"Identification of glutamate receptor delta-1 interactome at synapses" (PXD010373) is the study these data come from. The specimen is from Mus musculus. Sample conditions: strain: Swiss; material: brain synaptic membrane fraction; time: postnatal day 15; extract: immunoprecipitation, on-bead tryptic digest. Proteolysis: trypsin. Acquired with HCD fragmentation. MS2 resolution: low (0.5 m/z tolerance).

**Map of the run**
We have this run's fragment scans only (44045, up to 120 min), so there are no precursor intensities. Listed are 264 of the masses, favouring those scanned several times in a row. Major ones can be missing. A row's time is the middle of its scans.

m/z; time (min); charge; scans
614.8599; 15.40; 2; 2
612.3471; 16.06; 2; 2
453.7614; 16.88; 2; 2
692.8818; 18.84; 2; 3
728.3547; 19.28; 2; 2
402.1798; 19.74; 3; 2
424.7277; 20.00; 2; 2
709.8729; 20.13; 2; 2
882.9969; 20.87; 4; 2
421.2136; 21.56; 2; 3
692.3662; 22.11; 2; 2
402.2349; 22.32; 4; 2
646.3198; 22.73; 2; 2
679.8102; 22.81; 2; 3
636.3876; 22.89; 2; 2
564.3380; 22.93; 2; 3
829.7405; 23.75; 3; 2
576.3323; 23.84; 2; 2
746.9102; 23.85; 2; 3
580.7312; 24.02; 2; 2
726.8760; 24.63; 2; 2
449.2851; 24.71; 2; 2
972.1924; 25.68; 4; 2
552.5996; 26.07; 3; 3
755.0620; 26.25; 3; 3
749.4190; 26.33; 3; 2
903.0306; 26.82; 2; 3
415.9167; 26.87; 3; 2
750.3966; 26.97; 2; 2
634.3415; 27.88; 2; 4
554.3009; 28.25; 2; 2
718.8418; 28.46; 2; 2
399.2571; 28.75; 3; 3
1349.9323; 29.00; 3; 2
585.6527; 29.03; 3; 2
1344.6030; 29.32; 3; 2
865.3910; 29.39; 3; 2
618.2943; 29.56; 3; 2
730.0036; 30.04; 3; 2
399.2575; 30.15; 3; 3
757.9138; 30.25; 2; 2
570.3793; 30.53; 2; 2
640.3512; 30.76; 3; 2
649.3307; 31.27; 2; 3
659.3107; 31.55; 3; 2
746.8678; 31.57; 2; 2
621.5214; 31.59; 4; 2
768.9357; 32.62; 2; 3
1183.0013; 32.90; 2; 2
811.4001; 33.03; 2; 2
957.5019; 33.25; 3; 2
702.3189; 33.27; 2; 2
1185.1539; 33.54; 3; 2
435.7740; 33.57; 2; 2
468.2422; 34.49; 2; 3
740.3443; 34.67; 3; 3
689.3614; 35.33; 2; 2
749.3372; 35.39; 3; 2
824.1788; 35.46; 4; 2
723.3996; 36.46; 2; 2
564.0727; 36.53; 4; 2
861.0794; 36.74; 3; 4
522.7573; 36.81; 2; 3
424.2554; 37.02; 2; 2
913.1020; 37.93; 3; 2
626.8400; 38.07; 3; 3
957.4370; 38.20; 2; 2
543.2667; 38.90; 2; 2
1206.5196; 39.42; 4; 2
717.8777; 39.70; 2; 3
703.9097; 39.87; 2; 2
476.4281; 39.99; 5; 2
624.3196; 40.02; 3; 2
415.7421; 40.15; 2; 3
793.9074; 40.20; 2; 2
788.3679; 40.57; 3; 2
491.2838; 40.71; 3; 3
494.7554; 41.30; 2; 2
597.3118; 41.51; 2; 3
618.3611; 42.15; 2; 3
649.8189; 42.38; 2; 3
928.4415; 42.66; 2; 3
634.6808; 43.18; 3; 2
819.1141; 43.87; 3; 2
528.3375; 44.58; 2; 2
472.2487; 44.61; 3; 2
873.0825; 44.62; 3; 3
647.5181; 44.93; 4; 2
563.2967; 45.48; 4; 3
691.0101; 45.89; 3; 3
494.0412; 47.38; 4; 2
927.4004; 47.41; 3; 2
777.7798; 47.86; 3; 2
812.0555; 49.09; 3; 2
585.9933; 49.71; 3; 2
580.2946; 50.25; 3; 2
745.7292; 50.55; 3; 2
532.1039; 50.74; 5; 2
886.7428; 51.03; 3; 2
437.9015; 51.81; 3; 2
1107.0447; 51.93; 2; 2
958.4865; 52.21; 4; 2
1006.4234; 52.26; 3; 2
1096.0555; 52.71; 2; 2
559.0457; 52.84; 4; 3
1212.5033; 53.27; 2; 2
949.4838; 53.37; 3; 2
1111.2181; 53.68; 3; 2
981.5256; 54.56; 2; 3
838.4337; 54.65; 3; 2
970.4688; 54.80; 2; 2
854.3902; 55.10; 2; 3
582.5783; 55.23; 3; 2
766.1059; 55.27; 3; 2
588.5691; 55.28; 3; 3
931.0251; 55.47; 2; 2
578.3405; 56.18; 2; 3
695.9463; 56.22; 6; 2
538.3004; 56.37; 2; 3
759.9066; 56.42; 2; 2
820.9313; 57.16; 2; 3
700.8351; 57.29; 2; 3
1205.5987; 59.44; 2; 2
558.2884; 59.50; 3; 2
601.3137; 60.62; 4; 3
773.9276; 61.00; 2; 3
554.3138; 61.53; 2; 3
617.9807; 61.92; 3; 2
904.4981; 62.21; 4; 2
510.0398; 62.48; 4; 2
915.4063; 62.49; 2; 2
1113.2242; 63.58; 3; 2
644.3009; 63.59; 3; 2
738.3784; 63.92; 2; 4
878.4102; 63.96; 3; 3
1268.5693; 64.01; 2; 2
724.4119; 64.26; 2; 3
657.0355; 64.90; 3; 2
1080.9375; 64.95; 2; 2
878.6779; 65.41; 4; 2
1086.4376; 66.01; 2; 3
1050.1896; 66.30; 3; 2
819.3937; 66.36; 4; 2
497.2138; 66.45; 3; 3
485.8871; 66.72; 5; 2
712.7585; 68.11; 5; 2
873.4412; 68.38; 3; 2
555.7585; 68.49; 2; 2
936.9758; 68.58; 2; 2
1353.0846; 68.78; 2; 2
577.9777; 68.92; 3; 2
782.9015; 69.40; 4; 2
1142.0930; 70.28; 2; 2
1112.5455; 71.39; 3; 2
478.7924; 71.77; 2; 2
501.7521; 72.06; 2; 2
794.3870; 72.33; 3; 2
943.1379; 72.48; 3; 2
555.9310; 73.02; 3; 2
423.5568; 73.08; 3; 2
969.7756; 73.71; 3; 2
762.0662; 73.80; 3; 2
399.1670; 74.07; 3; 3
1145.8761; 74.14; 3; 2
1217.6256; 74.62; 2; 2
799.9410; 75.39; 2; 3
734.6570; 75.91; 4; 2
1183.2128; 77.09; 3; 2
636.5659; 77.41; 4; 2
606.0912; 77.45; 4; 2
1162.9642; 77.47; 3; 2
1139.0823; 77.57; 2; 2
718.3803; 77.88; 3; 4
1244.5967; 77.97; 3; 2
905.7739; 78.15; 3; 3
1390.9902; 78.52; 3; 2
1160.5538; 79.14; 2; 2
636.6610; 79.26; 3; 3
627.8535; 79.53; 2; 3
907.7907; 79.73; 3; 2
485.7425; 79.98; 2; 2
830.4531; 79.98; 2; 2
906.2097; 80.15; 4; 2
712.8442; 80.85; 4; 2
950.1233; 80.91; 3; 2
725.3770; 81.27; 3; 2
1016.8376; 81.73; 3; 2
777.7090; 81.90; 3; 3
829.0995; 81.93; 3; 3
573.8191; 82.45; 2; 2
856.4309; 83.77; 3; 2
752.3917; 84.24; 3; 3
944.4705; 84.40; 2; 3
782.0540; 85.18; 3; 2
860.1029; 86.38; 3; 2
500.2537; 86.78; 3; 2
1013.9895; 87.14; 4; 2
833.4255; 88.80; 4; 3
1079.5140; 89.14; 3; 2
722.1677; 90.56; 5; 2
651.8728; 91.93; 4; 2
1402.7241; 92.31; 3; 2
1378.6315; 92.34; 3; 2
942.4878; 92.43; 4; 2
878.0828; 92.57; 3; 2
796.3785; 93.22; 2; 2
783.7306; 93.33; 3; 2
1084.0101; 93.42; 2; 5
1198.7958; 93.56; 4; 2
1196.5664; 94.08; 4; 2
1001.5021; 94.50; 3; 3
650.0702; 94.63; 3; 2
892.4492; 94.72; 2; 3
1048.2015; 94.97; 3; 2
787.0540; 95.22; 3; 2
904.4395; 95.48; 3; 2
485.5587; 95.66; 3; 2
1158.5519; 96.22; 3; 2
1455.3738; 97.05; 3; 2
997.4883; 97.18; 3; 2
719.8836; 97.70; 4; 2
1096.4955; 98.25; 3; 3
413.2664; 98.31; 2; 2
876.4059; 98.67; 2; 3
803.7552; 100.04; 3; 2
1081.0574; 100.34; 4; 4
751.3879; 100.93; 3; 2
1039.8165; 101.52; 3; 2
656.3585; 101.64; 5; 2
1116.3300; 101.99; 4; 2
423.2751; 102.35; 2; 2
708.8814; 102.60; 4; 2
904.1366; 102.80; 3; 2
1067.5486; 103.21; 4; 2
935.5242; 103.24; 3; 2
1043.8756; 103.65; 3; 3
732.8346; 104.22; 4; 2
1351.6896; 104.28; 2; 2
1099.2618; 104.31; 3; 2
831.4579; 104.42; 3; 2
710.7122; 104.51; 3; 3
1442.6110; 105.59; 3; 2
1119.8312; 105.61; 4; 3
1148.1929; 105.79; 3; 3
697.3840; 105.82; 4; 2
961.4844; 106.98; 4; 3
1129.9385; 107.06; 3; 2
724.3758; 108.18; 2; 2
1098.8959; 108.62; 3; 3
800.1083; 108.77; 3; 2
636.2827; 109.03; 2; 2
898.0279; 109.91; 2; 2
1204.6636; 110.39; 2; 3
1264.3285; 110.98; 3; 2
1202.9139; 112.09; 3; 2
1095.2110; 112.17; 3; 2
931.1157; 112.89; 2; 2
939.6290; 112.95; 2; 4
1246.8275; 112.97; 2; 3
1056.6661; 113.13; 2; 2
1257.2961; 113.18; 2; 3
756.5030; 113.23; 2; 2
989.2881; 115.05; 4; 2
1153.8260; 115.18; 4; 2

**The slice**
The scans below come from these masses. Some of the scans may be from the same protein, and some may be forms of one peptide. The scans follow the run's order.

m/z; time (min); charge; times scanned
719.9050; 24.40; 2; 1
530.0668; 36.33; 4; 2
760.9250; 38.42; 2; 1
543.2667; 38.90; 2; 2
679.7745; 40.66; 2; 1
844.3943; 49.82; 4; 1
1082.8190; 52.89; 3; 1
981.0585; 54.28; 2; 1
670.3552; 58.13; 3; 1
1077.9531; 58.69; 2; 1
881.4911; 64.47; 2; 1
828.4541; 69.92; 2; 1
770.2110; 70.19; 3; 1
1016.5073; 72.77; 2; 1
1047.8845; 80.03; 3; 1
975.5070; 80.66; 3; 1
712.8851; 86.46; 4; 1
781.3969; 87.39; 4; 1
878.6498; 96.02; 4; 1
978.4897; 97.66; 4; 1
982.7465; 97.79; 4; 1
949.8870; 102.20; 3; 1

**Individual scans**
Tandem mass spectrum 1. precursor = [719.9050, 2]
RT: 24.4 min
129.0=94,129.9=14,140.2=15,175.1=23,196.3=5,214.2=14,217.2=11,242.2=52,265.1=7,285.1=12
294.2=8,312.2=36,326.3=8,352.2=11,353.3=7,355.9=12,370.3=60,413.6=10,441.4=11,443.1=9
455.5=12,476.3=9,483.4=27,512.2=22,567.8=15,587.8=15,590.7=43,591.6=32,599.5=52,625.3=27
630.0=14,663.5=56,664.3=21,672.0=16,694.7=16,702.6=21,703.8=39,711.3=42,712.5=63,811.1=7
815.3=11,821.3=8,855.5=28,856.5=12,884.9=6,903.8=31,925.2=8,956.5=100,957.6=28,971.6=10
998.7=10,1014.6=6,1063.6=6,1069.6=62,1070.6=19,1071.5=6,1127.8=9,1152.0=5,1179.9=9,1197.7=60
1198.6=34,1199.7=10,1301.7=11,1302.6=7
Candidate: LKQITTELAEHR
Confidence in the match: 0.99
Identified fragments: y(8) at 956.5 | y(9) at 1069.6 | y(10) at 1197.7 | b(3) at 370.3 | y(11)++ at 663.5 | b(2) at 242.2 | y(10)++ at 599.5 | p-H2O++ at 711.3 | y(2) at 312.2 | y(10) isotope at 1198.6 | y(7) at 855.5 | y(8) isotope at 957.6 | b(4) at 483.4 | y(5) at 625.3 | y(1) at 175.1 | y(4) at 512.2 | y(9) isotope at 1070.6 | a(2) at 214.2 | y(7) isotope at 856.5 | a(4) or b(8)-H2O++ at 455.5 | y(3) at 441.4 | b(3)-H2O at 352.2 | b(9) at 998.7 | y(2)-H2O at 294.2

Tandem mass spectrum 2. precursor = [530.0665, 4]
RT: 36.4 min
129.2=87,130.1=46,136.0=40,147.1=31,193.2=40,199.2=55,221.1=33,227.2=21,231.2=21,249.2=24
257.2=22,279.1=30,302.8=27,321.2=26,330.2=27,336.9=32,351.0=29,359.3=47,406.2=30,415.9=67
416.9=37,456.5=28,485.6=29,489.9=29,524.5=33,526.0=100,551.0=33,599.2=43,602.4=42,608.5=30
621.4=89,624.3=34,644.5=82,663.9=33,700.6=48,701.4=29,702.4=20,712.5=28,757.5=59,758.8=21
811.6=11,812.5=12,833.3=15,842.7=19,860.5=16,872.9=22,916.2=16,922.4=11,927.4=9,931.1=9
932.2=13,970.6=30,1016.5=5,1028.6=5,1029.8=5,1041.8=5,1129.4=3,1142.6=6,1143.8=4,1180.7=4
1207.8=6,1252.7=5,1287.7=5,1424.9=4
Candidate: KKPIHLISSSDRPGLDLLK
Confidence in the match: 0.99
Identified fragments: p-H2O++++ at 526.0 | y(17)+++ at 621.4 | b(2)++ or y(1)-H2O at 129.2 | y(12)++ at 644.5 | b(7)++ at 415.9 | y(14)++ at 757.5 | b(6)++ at 359.3 | y(15)+++ at 551.0 | y(18)+++ at 663.9 | y(1) at 147.1 | y(8)++ at 456.5 | b(5)++ at 302.8 | b(16)++ at 872.9 | b(2) at 257.2 | b(14)++ at 758.8 | b(7)-H2O at 812.5 | y(17)++ at 931.1 | y(12) at 1287.7

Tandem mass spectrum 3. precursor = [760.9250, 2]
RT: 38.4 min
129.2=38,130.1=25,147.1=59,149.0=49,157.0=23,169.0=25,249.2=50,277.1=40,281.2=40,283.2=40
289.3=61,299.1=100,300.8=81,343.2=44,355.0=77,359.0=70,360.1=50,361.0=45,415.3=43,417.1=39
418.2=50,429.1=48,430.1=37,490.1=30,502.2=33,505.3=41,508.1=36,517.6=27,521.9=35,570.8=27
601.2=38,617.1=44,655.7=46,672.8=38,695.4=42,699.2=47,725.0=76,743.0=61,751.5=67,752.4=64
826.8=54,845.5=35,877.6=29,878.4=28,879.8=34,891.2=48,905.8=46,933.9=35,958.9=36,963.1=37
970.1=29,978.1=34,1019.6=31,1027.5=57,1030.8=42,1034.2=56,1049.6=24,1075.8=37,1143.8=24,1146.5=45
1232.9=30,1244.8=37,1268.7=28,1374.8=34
Candidate: YITISGNRVIDAAK
Confidence in the match: 0.99
Identified fragments: y(3) at 289.3 | y(1) at 147.1 | a(2) at 249.2 | b(8) at 905.8 | y(10) at 1030.8 | b(2) at 277.1 | y(1)-H2O at 129.2 | y(12) at 1244.8 | b(13) at 1374.8 | b(11) at 1232.9 | a(8) at 877.6 | y(5) at 517.6 | y(11) at 1143.8

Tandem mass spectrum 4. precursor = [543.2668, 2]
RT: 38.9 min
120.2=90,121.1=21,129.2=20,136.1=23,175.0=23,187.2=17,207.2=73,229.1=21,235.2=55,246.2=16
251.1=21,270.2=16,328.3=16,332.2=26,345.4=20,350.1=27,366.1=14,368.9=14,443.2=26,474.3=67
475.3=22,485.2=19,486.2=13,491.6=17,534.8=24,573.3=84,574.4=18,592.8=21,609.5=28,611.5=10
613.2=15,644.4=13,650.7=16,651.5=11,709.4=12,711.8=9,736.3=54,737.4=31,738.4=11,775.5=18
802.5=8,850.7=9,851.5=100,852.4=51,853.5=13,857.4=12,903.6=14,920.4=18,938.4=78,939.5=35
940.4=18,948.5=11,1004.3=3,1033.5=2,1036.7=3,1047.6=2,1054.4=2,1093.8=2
Candidate: FSDYVEVAR
Confidence in the match: 0.99
Identified fragments: y(7) at 851.5 | y(5) at 573.3 | y(8) at 938.4 | a(2) at 207.2 | y(4) at 474.3 | b(2) at 235.2 | y(6) at 736.3 | y(7) isotope at 852.4 | y(8) isotope at 939.5 | y(6) isotope at 737.4 | b(3) at 350.1 | b(3)-H2O at 332.2 | Y immonium at 136.1 | y(1) at 175.0 | y(4) isotope at 475.3 | y(2)-NH3 at 229.1 | a(4) at 485.2 | y(8)-H2O at 920.4 | y(5) isotope at 574.4 | y(2) at 246.2 | y(6)++ at 368.9

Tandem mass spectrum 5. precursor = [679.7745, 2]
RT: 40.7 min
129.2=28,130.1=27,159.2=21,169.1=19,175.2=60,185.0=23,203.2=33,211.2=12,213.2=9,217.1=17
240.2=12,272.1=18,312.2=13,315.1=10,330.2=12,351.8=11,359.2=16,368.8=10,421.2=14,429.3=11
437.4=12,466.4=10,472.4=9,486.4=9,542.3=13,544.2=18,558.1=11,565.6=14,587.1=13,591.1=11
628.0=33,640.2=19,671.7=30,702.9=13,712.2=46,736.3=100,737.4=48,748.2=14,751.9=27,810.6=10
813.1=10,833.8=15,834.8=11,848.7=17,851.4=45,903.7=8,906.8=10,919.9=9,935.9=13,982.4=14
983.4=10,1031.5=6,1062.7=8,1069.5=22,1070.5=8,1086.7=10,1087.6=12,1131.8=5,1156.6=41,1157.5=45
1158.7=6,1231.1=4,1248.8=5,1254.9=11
Candidate: TTSSMDPSDMMR
Confidence in the match: 0.99
Identified fragments: y(6) at 736.3 | y(1) or a(2) at 175.2 | y(6) isotope at 737.4 | y(7) at 851.4 | y(10) at 1156.6 | b(2) at 203.2 | b(2)-H2O at 185.0 | y(9) at 1069.5 | b(3)-H2O at 272.1 | b(4)-H2O at 359.2 | y(8) at 982.4 | y(3) at 437.4 | y(6)++ at 368.8 | y(8) isotope at 983.4 | y(9) isotope at 1070.5

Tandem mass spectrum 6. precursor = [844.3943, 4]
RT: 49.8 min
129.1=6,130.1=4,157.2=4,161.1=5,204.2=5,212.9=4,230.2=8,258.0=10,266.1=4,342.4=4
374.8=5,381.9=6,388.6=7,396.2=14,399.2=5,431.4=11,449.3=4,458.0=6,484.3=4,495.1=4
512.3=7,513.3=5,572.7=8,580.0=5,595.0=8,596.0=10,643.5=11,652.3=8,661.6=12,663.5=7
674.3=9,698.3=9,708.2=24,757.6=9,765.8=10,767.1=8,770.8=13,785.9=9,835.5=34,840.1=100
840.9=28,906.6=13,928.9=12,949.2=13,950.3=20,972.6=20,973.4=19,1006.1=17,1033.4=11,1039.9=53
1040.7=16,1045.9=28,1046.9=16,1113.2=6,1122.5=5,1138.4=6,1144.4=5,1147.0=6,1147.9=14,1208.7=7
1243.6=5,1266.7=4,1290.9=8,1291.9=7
Candidate: QETGIAGHPTYQFSANTGPAHYMTEGHLAMR at M+1
Confidence in the match: 0.99
Identified fragments: p-H2O++++ at 840.1 | y(29)+++ at 1039.9 | y(19)++ at 1045.9 | y(18)++ at 972.6 | b(20)-H2O++ or y(28)+++ at 1006.1 | y(24)+++ at 906.6 | y(26)+++ at 949.2 | y(17)++ at 928.9 | b(2) at 258.0 | y(16)+++ or y(10)-H2O++ at 596.0 | y(13)++ at 757.6 | y(14)++ or b(15)-H2O++ at 785.9 | a(2) at 230.2 | y(23)++ at 1290.9 | y(10) at 1208.7 | b(5)-NH3 at 512.3 | y(8)++ at 458.0 | b(11)-NH3 at 1138.4 | b(4)-NH3 at 399.2 | y(1)-H2O at 157.2 | b(12)-NH3 at 1266.7

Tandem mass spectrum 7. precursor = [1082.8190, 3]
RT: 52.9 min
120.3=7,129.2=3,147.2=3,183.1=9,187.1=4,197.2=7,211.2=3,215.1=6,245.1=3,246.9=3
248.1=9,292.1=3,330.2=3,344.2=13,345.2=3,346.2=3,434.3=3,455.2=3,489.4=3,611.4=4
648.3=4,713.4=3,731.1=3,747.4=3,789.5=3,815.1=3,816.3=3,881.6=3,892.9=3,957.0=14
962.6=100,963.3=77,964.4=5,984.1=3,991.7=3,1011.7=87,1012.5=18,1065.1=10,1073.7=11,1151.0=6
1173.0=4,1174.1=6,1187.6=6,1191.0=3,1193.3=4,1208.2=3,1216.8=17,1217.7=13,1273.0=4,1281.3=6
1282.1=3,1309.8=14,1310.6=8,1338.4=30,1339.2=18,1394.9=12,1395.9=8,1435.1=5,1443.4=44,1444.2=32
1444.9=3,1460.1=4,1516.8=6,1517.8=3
Candidate: ITFPLGGESGTSQSEDSASSSSEDIEERDTK
Confidence in the match: 0.90
Identified fragments: y(28)+++ at 962.6 | y(29)+++ at 1011.7 | y(28)++ at 1443.4 | y(26)++ at 1338.4 | y(23)++ at 1216.8 | y(25)++ at 1309.8 | b(3)-H2O at 344.2 | y(27)++ at 1394.9 | y(2) at 248.1 | b(2)-H2O at 197.2 | F immonium at 120.3 | y(24)++ at 1281.3 | y(29)++ at 1516.8 | b(2) at 215.1 | a(2) at 187.1 | y(5) at 648.3 | y(22)++ at 1173.0 | y(1)-H2O at 129.2 | y(3)-NH3 at 346.2 | y(1) at 147.2

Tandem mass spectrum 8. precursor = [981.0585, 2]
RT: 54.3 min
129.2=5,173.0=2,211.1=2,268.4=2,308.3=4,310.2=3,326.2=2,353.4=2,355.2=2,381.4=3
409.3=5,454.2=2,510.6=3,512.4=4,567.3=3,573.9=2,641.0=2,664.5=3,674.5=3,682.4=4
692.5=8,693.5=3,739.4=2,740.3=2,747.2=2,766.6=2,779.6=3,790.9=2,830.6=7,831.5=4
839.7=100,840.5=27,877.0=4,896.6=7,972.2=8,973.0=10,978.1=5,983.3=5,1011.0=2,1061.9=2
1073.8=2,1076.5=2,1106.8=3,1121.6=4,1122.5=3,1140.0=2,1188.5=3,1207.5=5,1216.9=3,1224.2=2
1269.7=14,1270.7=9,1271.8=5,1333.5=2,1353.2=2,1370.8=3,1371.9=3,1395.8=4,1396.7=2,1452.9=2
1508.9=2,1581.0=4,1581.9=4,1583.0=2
Candidate: LGLPPLTPEQQEALQKAK
Confidence in the match: 0.60
Identified fragments: y(15)++ at 839.7 | y(11) at 1269.7 | p-NH3++ at 973.0 | y(11) isotope at 1270.7 | b(7) at 692.5 | p-H2O++ at 972.2 | y(1)-H2O at 129.2 | y(14) at 1581.0 | y(14) isotope at 1581.9 | b(7)-H2O at 674.5 | b(7) isotope at 693.5 | a(7) at 664.5 | y(12) at 1370.8 | y(12) isotope at 1371.9 | b(4) at 381.4 | a(4) at 353.4 | y(14)++ at 790.9

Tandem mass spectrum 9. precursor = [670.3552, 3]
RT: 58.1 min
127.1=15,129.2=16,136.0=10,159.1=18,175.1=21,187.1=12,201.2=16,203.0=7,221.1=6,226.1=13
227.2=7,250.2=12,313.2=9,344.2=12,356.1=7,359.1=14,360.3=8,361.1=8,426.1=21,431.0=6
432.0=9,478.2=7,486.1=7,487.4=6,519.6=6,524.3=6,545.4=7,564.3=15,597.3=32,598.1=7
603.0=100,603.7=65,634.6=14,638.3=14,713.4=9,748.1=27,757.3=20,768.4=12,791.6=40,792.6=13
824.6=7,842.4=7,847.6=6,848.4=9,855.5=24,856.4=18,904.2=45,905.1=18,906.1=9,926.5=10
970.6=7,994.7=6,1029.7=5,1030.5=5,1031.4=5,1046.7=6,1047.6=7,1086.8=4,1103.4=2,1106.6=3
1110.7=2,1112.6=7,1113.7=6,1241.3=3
Candidate: AMPQSPENIAKEIQIPSR
Confidence in the match: 0.99
Identified fragments: y(16)+++ at 603.0 | y(16)++ at 904.2 | y(14)++ at 791.6 | y(16)-H2O+++ at 597.3 | y(13)++ at 748.1 | y(15)++ or b(8) at 855.5 | y(1) at 175.1 | y(11)++ at 634.6 | y(3) at 359.1 | y(6) at 713.4 | b(2) at 203.0 | y(7) at 842.4 | y(8) at 970.6 | y(8)++ at 486.1

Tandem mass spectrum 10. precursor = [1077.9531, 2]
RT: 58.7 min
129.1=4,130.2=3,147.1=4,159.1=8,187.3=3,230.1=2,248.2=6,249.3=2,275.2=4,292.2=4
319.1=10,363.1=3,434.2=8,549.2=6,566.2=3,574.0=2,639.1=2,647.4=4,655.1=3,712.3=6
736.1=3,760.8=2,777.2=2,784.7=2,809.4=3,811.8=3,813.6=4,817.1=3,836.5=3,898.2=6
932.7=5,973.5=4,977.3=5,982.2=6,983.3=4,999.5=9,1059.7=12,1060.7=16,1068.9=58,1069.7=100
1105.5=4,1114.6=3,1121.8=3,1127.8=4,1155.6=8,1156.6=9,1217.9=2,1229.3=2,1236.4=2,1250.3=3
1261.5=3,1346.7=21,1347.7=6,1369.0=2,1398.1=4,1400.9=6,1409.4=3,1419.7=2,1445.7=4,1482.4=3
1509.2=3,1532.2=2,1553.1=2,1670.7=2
Candidate: FTWSM[+15.9949]KTTSSMDPSDMMR
Confidence in the match: 0.85
Identified fragments: p-H2O++ at 1068.9 | b(8) at 999.5 | y(10) or b(10)-NH3 at 1156.6 | b(10)-H2O at 1155.6 | W immonium at 159.1 | b(12) at 1419.7

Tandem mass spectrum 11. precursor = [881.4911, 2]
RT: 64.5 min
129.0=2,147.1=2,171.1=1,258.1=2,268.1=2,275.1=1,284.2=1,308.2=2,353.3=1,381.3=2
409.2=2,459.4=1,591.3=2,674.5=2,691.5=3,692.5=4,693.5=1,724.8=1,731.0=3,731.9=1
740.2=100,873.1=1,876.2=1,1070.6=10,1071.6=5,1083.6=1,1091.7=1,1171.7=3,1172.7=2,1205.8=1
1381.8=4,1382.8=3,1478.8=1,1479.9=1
Candidate: LGLPPLTPEQQEALQK
Confidence in the match: 0.99
Identified fragments: y(13)++ at 740.2 | y(9) at 1070.6 | y(9) isotope at 1071.6 | y(12) at 1381.8 | b(7) at 692.5 | y(10) at 1171.7 | y(12)++ at 691.5 | y(12) isotope at 1382.8 | y(13)-H2O++ at 731.0 | y(10) isotope at 1172.7 | b(6) at 591.3 | b(7)-H2O at 674.5 | y(1) at 147.1 | b(4) at 381.3 | y(4) at 459.4 | b(3) at 284.2 | b(7) isotope at 693.5

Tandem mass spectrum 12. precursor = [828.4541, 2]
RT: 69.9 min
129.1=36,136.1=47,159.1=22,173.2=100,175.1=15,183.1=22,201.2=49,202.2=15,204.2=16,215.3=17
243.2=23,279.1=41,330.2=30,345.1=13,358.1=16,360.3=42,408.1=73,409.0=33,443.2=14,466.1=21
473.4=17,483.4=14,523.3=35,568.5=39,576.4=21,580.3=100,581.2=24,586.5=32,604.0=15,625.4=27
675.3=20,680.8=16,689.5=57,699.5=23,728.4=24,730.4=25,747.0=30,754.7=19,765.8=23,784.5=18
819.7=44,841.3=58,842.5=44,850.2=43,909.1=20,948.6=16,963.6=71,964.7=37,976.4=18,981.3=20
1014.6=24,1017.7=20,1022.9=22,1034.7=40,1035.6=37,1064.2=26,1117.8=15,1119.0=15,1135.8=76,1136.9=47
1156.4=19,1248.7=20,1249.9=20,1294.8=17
Candidate: YDEITATYLLLGRK
Confidence in the match: 0.99
Identified fragments: y(10) at 1135.8 | b(3) at 408.1 | y(8) at 963.6 | y(12)++ at 689.5 | y(10) isotope at 1136.9 | p-H2O++ at 819.7 | y(3) at 360.3 | b(2) at 279.1 | y(9) at 1034.7 | y(10)++ or y(5)-H2O at 568.5 | y(8) isotope at 964.7 | y(1)-H2O at 129.1 | y(5) at 586.5 | y(13)++ at 747.0 | y(6) at 699.5 | b(6)-H2O at 675.3 | y(9)-NH3 at 1017.7 | y(11) at 1248.7 | y(4) at 473.4

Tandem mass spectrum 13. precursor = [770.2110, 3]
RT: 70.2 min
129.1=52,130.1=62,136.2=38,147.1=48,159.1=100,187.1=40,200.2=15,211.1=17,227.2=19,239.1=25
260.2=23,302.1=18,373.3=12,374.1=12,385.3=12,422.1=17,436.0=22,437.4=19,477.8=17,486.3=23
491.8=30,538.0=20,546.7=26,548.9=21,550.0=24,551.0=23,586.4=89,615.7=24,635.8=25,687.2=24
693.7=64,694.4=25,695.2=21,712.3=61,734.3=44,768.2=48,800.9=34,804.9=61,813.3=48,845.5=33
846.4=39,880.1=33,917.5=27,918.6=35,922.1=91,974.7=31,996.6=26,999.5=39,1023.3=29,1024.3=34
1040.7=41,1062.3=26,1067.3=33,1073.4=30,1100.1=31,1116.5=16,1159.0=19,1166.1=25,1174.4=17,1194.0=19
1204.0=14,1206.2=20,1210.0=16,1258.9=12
Candidate: no peptide assigned

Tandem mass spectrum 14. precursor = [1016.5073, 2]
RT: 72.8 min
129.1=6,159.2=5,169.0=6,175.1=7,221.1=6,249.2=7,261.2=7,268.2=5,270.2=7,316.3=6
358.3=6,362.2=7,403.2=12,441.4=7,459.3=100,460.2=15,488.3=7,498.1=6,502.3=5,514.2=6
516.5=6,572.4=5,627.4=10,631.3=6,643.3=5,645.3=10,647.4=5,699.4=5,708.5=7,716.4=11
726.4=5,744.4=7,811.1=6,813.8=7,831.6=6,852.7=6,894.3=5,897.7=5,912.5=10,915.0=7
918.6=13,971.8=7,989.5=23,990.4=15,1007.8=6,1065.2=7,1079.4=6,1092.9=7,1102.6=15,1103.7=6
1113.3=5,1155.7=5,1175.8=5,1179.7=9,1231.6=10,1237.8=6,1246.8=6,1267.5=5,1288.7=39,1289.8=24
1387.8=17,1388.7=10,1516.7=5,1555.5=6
Candidate: SSLDLEVGEIASDGSIPTNK
Confidence in the match: 0.99
Identified fragments: y(4) at 459.3 | y(13) at 1288.7 | y(13) isotope at 1289.8 | y(10) at 989.5 | y(14) at 1387.8 | y(4) isotope at 460.2 | y(10) isotope at 990.4 | y(11) at 1102.6 | y(9) at 918.6 | b(4) at 403.2 | y(7) at 716.4 | b(6) at 645.3 | y(12) at 1231.6 | y(14) isotope at 1388.7 | b(9)-H2O at 912.5 | b(6)-H2O at 627.4 | a(5) at 488.3 | b(2) at 175.1 | y(3) at 362.2 | b(7) at 744.4 | y(2) at 261.2 | b(3)-H2O at 270.2 | y(11) isotope at 1103.7 | y(1)-H2O at 129.1 | y(8) at 831.6 | y(15) at 1516.7 | b(7)-H2O at 726.4 | y(5) at 572.4 | y(7)-NH3 at 699.4

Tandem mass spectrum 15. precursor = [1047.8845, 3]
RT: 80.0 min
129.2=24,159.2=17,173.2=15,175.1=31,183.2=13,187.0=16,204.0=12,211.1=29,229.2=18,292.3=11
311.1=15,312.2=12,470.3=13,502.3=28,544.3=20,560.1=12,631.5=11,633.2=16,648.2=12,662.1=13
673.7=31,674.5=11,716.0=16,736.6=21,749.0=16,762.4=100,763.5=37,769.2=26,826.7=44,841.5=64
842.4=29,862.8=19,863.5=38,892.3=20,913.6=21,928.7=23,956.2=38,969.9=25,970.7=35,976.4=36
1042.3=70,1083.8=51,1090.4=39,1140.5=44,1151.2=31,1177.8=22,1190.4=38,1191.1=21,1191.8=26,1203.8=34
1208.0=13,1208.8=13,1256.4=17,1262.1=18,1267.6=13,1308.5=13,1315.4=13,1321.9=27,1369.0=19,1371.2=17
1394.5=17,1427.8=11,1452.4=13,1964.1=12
Candidate: LRETMPLPLKNQDDSSLLNLTPYPMVR
Confidence in the match: 0.99
Identified fragments: y(6) at 762.4 | b(7) at 841.5 | b(19)++ at 1083.8 | b(14)++ or b(22)+++ at 826.7 | b(20)++ at 1140.5 | y(9) at 1090.4 | b(21)++ at 1190.4 | y(7) at 863.5 | y(6) isotope at 763.5 | y(8) at 976.4 | y(10) at 1203.8 | y(20)++ at 1151.2 | y(1) at 175.1 | b(7) isotope at 842.4 | y(4) at 502.3 | y(23)++ at 1321.9 | b(13)++ at 769.2 | b(17)++ at 969.9 | b(16)++ at 913.6 | y(22)++ at 1256.4 | y(21)++ at 1208.0 | y(5)-NH3 at 648.2 | y(25)-H2O++ at 1427.8 | b(5) at 631.5

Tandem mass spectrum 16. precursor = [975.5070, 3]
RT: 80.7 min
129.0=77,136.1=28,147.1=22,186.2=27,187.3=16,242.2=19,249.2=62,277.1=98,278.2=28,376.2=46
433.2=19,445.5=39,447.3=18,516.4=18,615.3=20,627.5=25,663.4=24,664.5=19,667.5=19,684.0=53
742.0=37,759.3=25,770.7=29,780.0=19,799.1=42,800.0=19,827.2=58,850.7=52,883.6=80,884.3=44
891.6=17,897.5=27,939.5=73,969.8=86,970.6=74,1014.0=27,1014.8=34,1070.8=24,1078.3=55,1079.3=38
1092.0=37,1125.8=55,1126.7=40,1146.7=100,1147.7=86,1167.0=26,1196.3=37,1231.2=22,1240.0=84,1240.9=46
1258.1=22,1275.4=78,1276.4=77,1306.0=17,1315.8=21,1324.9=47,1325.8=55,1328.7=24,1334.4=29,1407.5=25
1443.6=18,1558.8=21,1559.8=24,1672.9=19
Candidate: IYVASVHQDLSDDDIKSVFEAFGKIK
Confidence in the match: 0.99
Identified fragments: y(20)++ at 1146.7 | b(2) at 277.1 | p-H2O+++ at 969.8 | y(22)++ at 1240.0 | y(24)+++ at 883.6 | y(23)++ at 1275.4 | y(8) at 939.5 | a(2) at 249.2 | y(22)+++ at 827.2 | y(10) at 1125.8 | y(19)++ at 1078.3 | y(12)++ at 684.0 | y(23)+++ at 850.7 | y(24)++ at 1324.9 | b(3) at 376.2 | y(14)++ at 799.1 | y(4) at 445.5 | y(21)++ at 1196.3 | Y immonium at 136.1 | y(18)++ at 1014.0 | b(21)++ at 1167.0 | y(11)++ at 627.5 | b(12) at 1328.7 | y(6) at 663.4 | b(14) isotope at 1559.8 | y(1) at 147.1 | y(24)-H2O++ at 1315.8 | b(14) at 1558.8 | b(6)-H2O at 615.3 | y(2)-H2O at 242.2 | b(14)++ at 780.0 | b(4) at 447.3 | b(5)-H2O at 516.4 | b(13) at 1443.6

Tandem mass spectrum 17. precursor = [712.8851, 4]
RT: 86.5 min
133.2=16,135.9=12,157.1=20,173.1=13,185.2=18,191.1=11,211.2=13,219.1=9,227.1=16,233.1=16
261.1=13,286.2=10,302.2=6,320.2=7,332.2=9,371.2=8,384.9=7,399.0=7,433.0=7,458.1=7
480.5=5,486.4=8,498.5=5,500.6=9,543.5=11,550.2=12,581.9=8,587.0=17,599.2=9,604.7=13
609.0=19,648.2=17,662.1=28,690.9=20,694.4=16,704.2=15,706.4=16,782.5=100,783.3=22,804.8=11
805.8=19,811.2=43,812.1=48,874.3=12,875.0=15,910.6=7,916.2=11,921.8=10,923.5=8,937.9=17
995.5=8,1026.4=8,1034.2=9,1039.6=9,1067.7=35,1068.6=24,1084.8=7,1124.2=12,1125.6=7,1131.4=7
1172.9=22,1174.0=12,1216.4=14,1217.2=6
Candidate: LATMSPIGTDLETVKQQIEELKQFK at M+1
Confidence in the match: 0.98
Identified fragments: y(20)+++ at 782.5 | y(21)+++ at 811.2 | y(18)++ at 1067.7 | y(20)++ at 1172.9 | a(2) at 157.1 | b(2) at 185.2 | y(14)++ at 875.0 | y(21)++ at 1216.4 | y(19)++ at 1124.2 | y(4) at 550.2 | b(3) at 286.2 | y(5)++ at 332.2 | y(17)++ at 1039.6 | y(9)++ at 581.9 | b(5)-H2O at 486.4

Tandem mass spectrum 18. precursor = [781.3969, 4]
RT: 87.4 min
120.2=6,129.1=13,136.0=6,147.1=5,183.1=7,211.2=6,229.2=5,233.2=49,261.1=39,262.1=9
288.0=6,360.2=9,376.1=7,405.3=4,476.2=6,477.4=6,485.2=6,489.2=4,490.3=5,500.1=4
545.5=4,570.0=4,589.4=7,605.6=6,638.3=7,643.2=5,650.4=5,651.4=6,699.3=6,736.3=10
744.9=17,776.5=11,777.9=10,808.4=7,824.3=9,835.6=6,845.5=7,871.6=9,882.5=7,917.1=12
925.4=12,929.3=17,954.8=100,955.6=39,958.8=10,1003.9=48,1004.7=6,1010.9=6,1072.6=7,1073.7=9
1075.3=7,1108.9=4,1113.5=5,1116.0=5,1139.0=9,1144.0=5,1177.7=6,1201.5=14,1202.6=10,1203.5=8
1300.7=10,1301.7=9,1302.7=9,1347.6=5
Candidate: LFNDVQEKAIEEQMVAVKDVVMEPTMK at M+1
Confidence in the match: 0.98
Identified fragments: y(25)+++ at 954.8 | a(2) at 233.2 | y(26)+++ at 1003.9 | b(2) at 261.1 | y(1)-H2O at 129.1 | y(6) at 736.3 | y(20)++ at 1139.0 | y(7) at 835.6 | y(10) at 1177.7 | F immonium at 120.2 | b(6)-H2O at 699.3 | y(4) at 476.2 | y(1) at 147.1 | b(20)++ at 1144.0 | y(12) at 1347.6 | b(4) at 490.3

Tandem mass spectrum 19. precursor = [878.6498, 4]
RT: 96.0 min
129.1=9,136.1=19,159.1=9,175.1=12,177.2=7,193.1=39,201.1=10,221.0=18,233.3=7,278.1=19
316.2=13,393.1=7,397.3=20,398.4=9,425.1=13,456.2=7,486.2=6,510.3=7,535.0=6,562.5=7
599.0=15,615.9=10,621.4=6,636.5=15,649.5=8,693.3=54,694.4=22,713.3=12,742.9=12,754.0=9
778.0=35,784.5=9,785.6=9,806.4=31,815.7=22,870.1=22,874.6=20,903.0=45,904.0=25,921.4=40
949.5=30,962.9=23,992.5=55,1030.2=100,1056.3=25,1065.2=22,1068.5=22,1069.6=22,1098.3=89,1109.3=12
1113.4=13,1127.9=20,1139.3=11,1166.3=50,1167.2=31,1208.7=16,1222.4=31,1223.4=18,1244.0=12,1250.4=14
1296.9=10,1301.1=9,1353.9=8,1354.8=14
Candidate: GYGFIEYEKAQSSQDAVSSMNLFDLGGQYLR and a calcium ion in place of two protons (+37.947 Da), position not fixed by the fragments
Confidence in the match: 0.90
Identified fragments: y(27)+++ at 1030.2 | y(29)+++ at 1098.3 | y(26)+++ at 992.5 | y(6) at 693.3 | b(21)++ at 1166.3 | y(8) at 921.4 | a(2) at 193.1 | b(22)++ at 1222.4 | y(7) at 806.4 | y(17)++ at 962.9 | y(9) at 1068.5 | y(6) isotope at 694.4 | b(3) at 278.1 | Y immonium at 136.1 | b(2) at 221.0 | y(5) at 636.5 | y(20)++ at 1113.4 | b(4) at 425.1 | y(1) at 175.1 | b(20)++ at 1109.3 | b(24)++ at 1353.9 | a(5) at 510.3 | y(9)++ at 535.0

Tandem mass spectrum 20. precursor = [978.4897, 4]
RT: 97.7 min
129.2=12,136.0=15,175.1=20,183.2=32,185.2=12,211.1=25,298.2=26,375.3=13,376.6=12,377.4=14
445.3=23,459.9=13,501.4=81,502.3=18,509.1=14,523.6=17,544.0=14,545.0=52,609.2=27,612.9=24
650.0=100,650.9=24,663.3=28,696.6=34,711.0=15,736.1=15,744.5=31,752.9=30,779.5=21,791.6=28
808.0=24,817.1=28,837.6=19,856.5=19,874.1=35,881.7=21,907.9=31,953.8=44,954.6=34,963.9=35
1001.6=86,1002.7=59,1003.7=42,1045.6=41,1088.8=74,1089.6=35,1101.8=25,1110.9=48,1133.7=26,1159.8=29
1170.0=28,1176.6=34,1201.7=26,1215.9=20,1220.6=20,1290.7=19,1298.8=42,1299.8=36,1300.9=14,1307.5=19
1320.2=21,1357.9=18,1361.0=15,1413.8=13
Candidate: QTIAHQQQQLTNLQMAAVTMGFGDPLSPLQSMAAQR
Confidence in the match: 0.90
Identified fragments: y(12)++ at 650.0 | y(9) at 1001.6 | y(9)++ at 501.4 | y(10) at 1088.8 | y(9) isotope at 1002.7 | y(10)++ at 545.0 | b(17)++ or y(18)++ at 953.8 | y(12) at 1298.8 | b(9)-H2O at 1045.6 | y(12) isotope at 1299.8 | y(10) isotope at 1089.6 | b(10) at 1176.6 | b(12)++ at 696.6 | b(13)++ at 752.9 | y(6) at 663.3 | b(14)++ at 817.1 | y(7) at 791.6 | y(11) at 1201.7 | y(4) at 445.3 | a(7) at 779.5 | y(1) at 175.1 | b(24)++ at 1307.5 | y(14)++ at 736.1 | y(13) at 1413.8

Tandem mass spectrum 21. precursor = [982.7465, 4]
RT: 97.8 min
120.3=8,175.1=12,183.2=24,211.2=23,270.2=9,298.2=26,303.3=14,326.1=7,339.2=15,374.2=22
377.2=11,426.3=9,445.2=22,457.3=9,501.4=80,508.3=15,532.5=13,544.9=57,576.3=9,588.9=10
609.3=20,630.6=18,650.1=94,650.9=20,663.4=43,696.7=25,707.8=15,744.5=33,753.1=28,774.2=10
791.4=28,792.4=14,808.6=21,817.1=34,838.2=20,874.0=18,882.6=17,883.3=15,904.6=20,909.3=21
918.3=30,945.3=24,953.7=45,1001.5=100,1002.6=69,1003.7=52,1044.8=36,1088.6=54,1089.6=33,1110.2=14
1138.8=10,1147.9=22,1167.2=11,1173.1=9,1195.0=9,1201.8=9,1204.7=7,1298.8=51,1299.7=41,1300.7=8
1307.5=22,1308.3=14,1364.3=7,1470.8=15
Candidate: QTIAHQQQQLTNLQMAAVTM[+15.9949]GFGDPLSPLQSMAAQR at M+1
Confidence in the match: 0.45
Close rivals: QTIAHQQQQLTNLQM[+15.9949]AAVTMGFGDPLSPLQSMAAQR at M+1 (0.30)
Identified fragments (best match): y(9) at 1001.5 | y(12)++ at 650.1 | y(9)++ at 501.4 | y(9) isotope at 1002.6 | y(10)++ at 544.9 | y(10) at 1088.6 | y(12) at 1298.8 | b(17)++ at 953.7 | y(6) at 663.4 | y(12) isotope at 1299.7 | b(19)-H2O++ at 1044.8 | b(14)++ at 817.1 | y(10) isotope at 1089.6 | b(16)++ at 918.3 | y(7) at 791.4 | b(13)++ at 753.1 | b(12)++ at 696.7 | y(4) at 445.2 | y(3) at 374.2 | y(8) at 904.6 | y(16)++ at 838.2 | b(15)++ at 882.6 | y(14) at 1470.8 | y(2) at 303.3 | y(7) isotope at 792.4 | b(9)++ at 532.5 | y(1) at 175.1 | b(10)++ at 588.9 | y(11) at 1201.8 | y(5) at 576.3 | F immonium at 120.3 | b(3)-NH3 at 326.1

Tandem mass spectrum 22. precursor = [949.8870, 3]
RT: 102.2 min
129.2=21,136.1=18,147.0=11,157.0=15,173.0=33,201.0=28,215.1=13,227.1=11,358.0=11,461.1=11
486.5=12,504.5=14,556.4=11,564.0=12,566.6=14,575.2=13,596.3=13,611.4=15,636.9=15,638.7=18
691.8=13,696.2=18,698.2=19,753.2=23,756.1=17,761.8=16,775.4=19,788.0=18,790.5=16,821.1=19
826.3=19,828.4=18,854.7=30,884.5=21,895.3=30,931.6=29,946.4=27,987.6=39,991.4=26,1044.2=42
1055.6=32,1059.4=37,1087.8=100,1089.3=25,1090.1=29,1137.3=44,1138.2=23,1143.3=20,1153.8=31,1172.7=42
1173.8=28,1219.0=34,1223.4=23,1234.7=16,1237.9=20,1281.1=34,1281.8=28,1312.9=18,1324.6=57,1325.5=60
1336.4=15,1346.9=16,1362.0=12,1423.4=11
Candidate: TVSSEAVSLLEEVITPRKDLPPLLLK
Confidence in the match: 0.90
Identified fragments: y(19)++ at 1087.8 | y(24)++ at 1324.6 | y(20)++ at 1137.3 | y(21)++ at 1172.7 | y(18)++ at 1044.2 | y(17)++ or b(10) at 987.6 | y(23)++ at 1281.1 | a(2) at 173.0 | b(2) at 201.0 | y(1)-H2O at 129.2 | b(16)++ at 828.4 | y(12)++ at 696.2 | b(21)+++ at 756.1 | b(6) at 575.2 | y(4) at 486.5 | y(1) at 147.0

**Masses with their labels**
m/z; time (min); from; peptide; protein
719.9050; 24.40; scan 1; LKQITTELAEHR; Psd3
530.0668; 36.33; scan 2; KKPIHLISSSDRPGLDLLK; Vps13c
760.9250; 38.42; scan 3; YITISGNRVIDAAK; Dst
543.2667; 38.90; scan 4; FSDYVEVAR; Phactr3
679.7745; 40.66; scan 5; TTSSMDPSDMMR; Mark3
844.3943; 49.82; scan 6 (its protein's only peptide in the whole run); QETGIAGHPTYQFSANTGPAHYMTEGHLAMR at M+1; Dyrk1a (rests on one peptide)
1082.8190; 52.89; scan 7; ITFPLGGESGTSQSEDSASSSSEDIEERDTK; Nkapd1
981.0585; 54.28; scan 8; LGLPPLTPEQQEALQKAK (uncertain); Puf60, if the peptide is right
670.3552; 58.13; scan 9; AMPQSPENIAKEIQIPSR; Vps13c
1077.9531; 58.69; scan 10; FTWSM[+15.9949]KTTSSMDPSDMMR; Mark3
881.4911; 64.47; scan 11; LGLPPLTPEQQEALQK; Puf60
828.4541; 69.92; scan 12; YDEITATYLLLGRK; Mark3
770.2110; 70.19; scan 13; not assigned; -
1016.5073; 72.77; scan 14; SSLDLEVGEIASDGSIPTNK; Vps13c
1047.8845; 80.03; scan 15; LRETMPLPLKNQDDSSLLNLTPYPMVR; Rgs7bp
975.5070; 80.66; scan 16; IYVASVHQDLSDDDIKSVFEAFGKIK; Puf60
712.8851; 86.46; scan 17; LATMSPIGTDLETVKQQIEELKQFK at M+1; Dst
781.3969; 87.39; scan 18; LFNDVQEKAIEEQMVAVKDVVMEPTMK at M+1; Nat10
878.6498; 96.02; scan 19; GYGFIEYEKAQSSQDAVSSMNLFDLGGQYLR and a calcium ion in place of two protons (+37.947 Da), position not fixed by the fragments; Puf60
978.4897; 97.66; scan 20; QTIAHQQQQLTNLQMAAVTMGFGDPLSPLQSMAAQR; Puf60
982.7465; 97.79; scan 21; QTIAHQQQQLTNLQMAAVTM[+15.9949]GFGDPLSPLQSMAAQR at M+1 (only a guess); Puf60, if the peptide is right
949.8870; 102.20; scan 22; TVSSEAVSLLEEVITPRKDLPPLLLK; Nat10

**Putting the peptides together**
- Scans 2, 9 and 14: 3 peptides of Intermembrane lipid transfer protein VPS13C (Vps13c, Q8BX70). These scans cover residues 973-991, 2062-2079 and 2873-2892 of its 3748 residues.
- Scans 3 and 17: 2 peptides of Dystonin (Dst, Q91ZU6). These scans cover residues 3908-3921 and 6112-6136 of its 7393 residues.
- Scans 5, 10 and 12: 3 peptides of MAP/microtubule affinity-regulating kinase 3 (Mark3, Q03141). These scans cover residues 354-367 and 660-677 of its 753 residues.
- Scans 11, 16, 19 and 20: 4 peptides of Poly(U)-binding-splicing factor PUF60 (Puf60, Q3UEB3). These scans cover residues 59-74, 91-126, 233-258 and 273-303 of its 564 residues. Scans 8 and 21 may belong here too.
- Scans 18 and 22: 2 peptides of RNA cytidine acetyltransferase (Nat10, Q8K224). These scans cover residues 672-697 and 905-931 of its 1024 residues.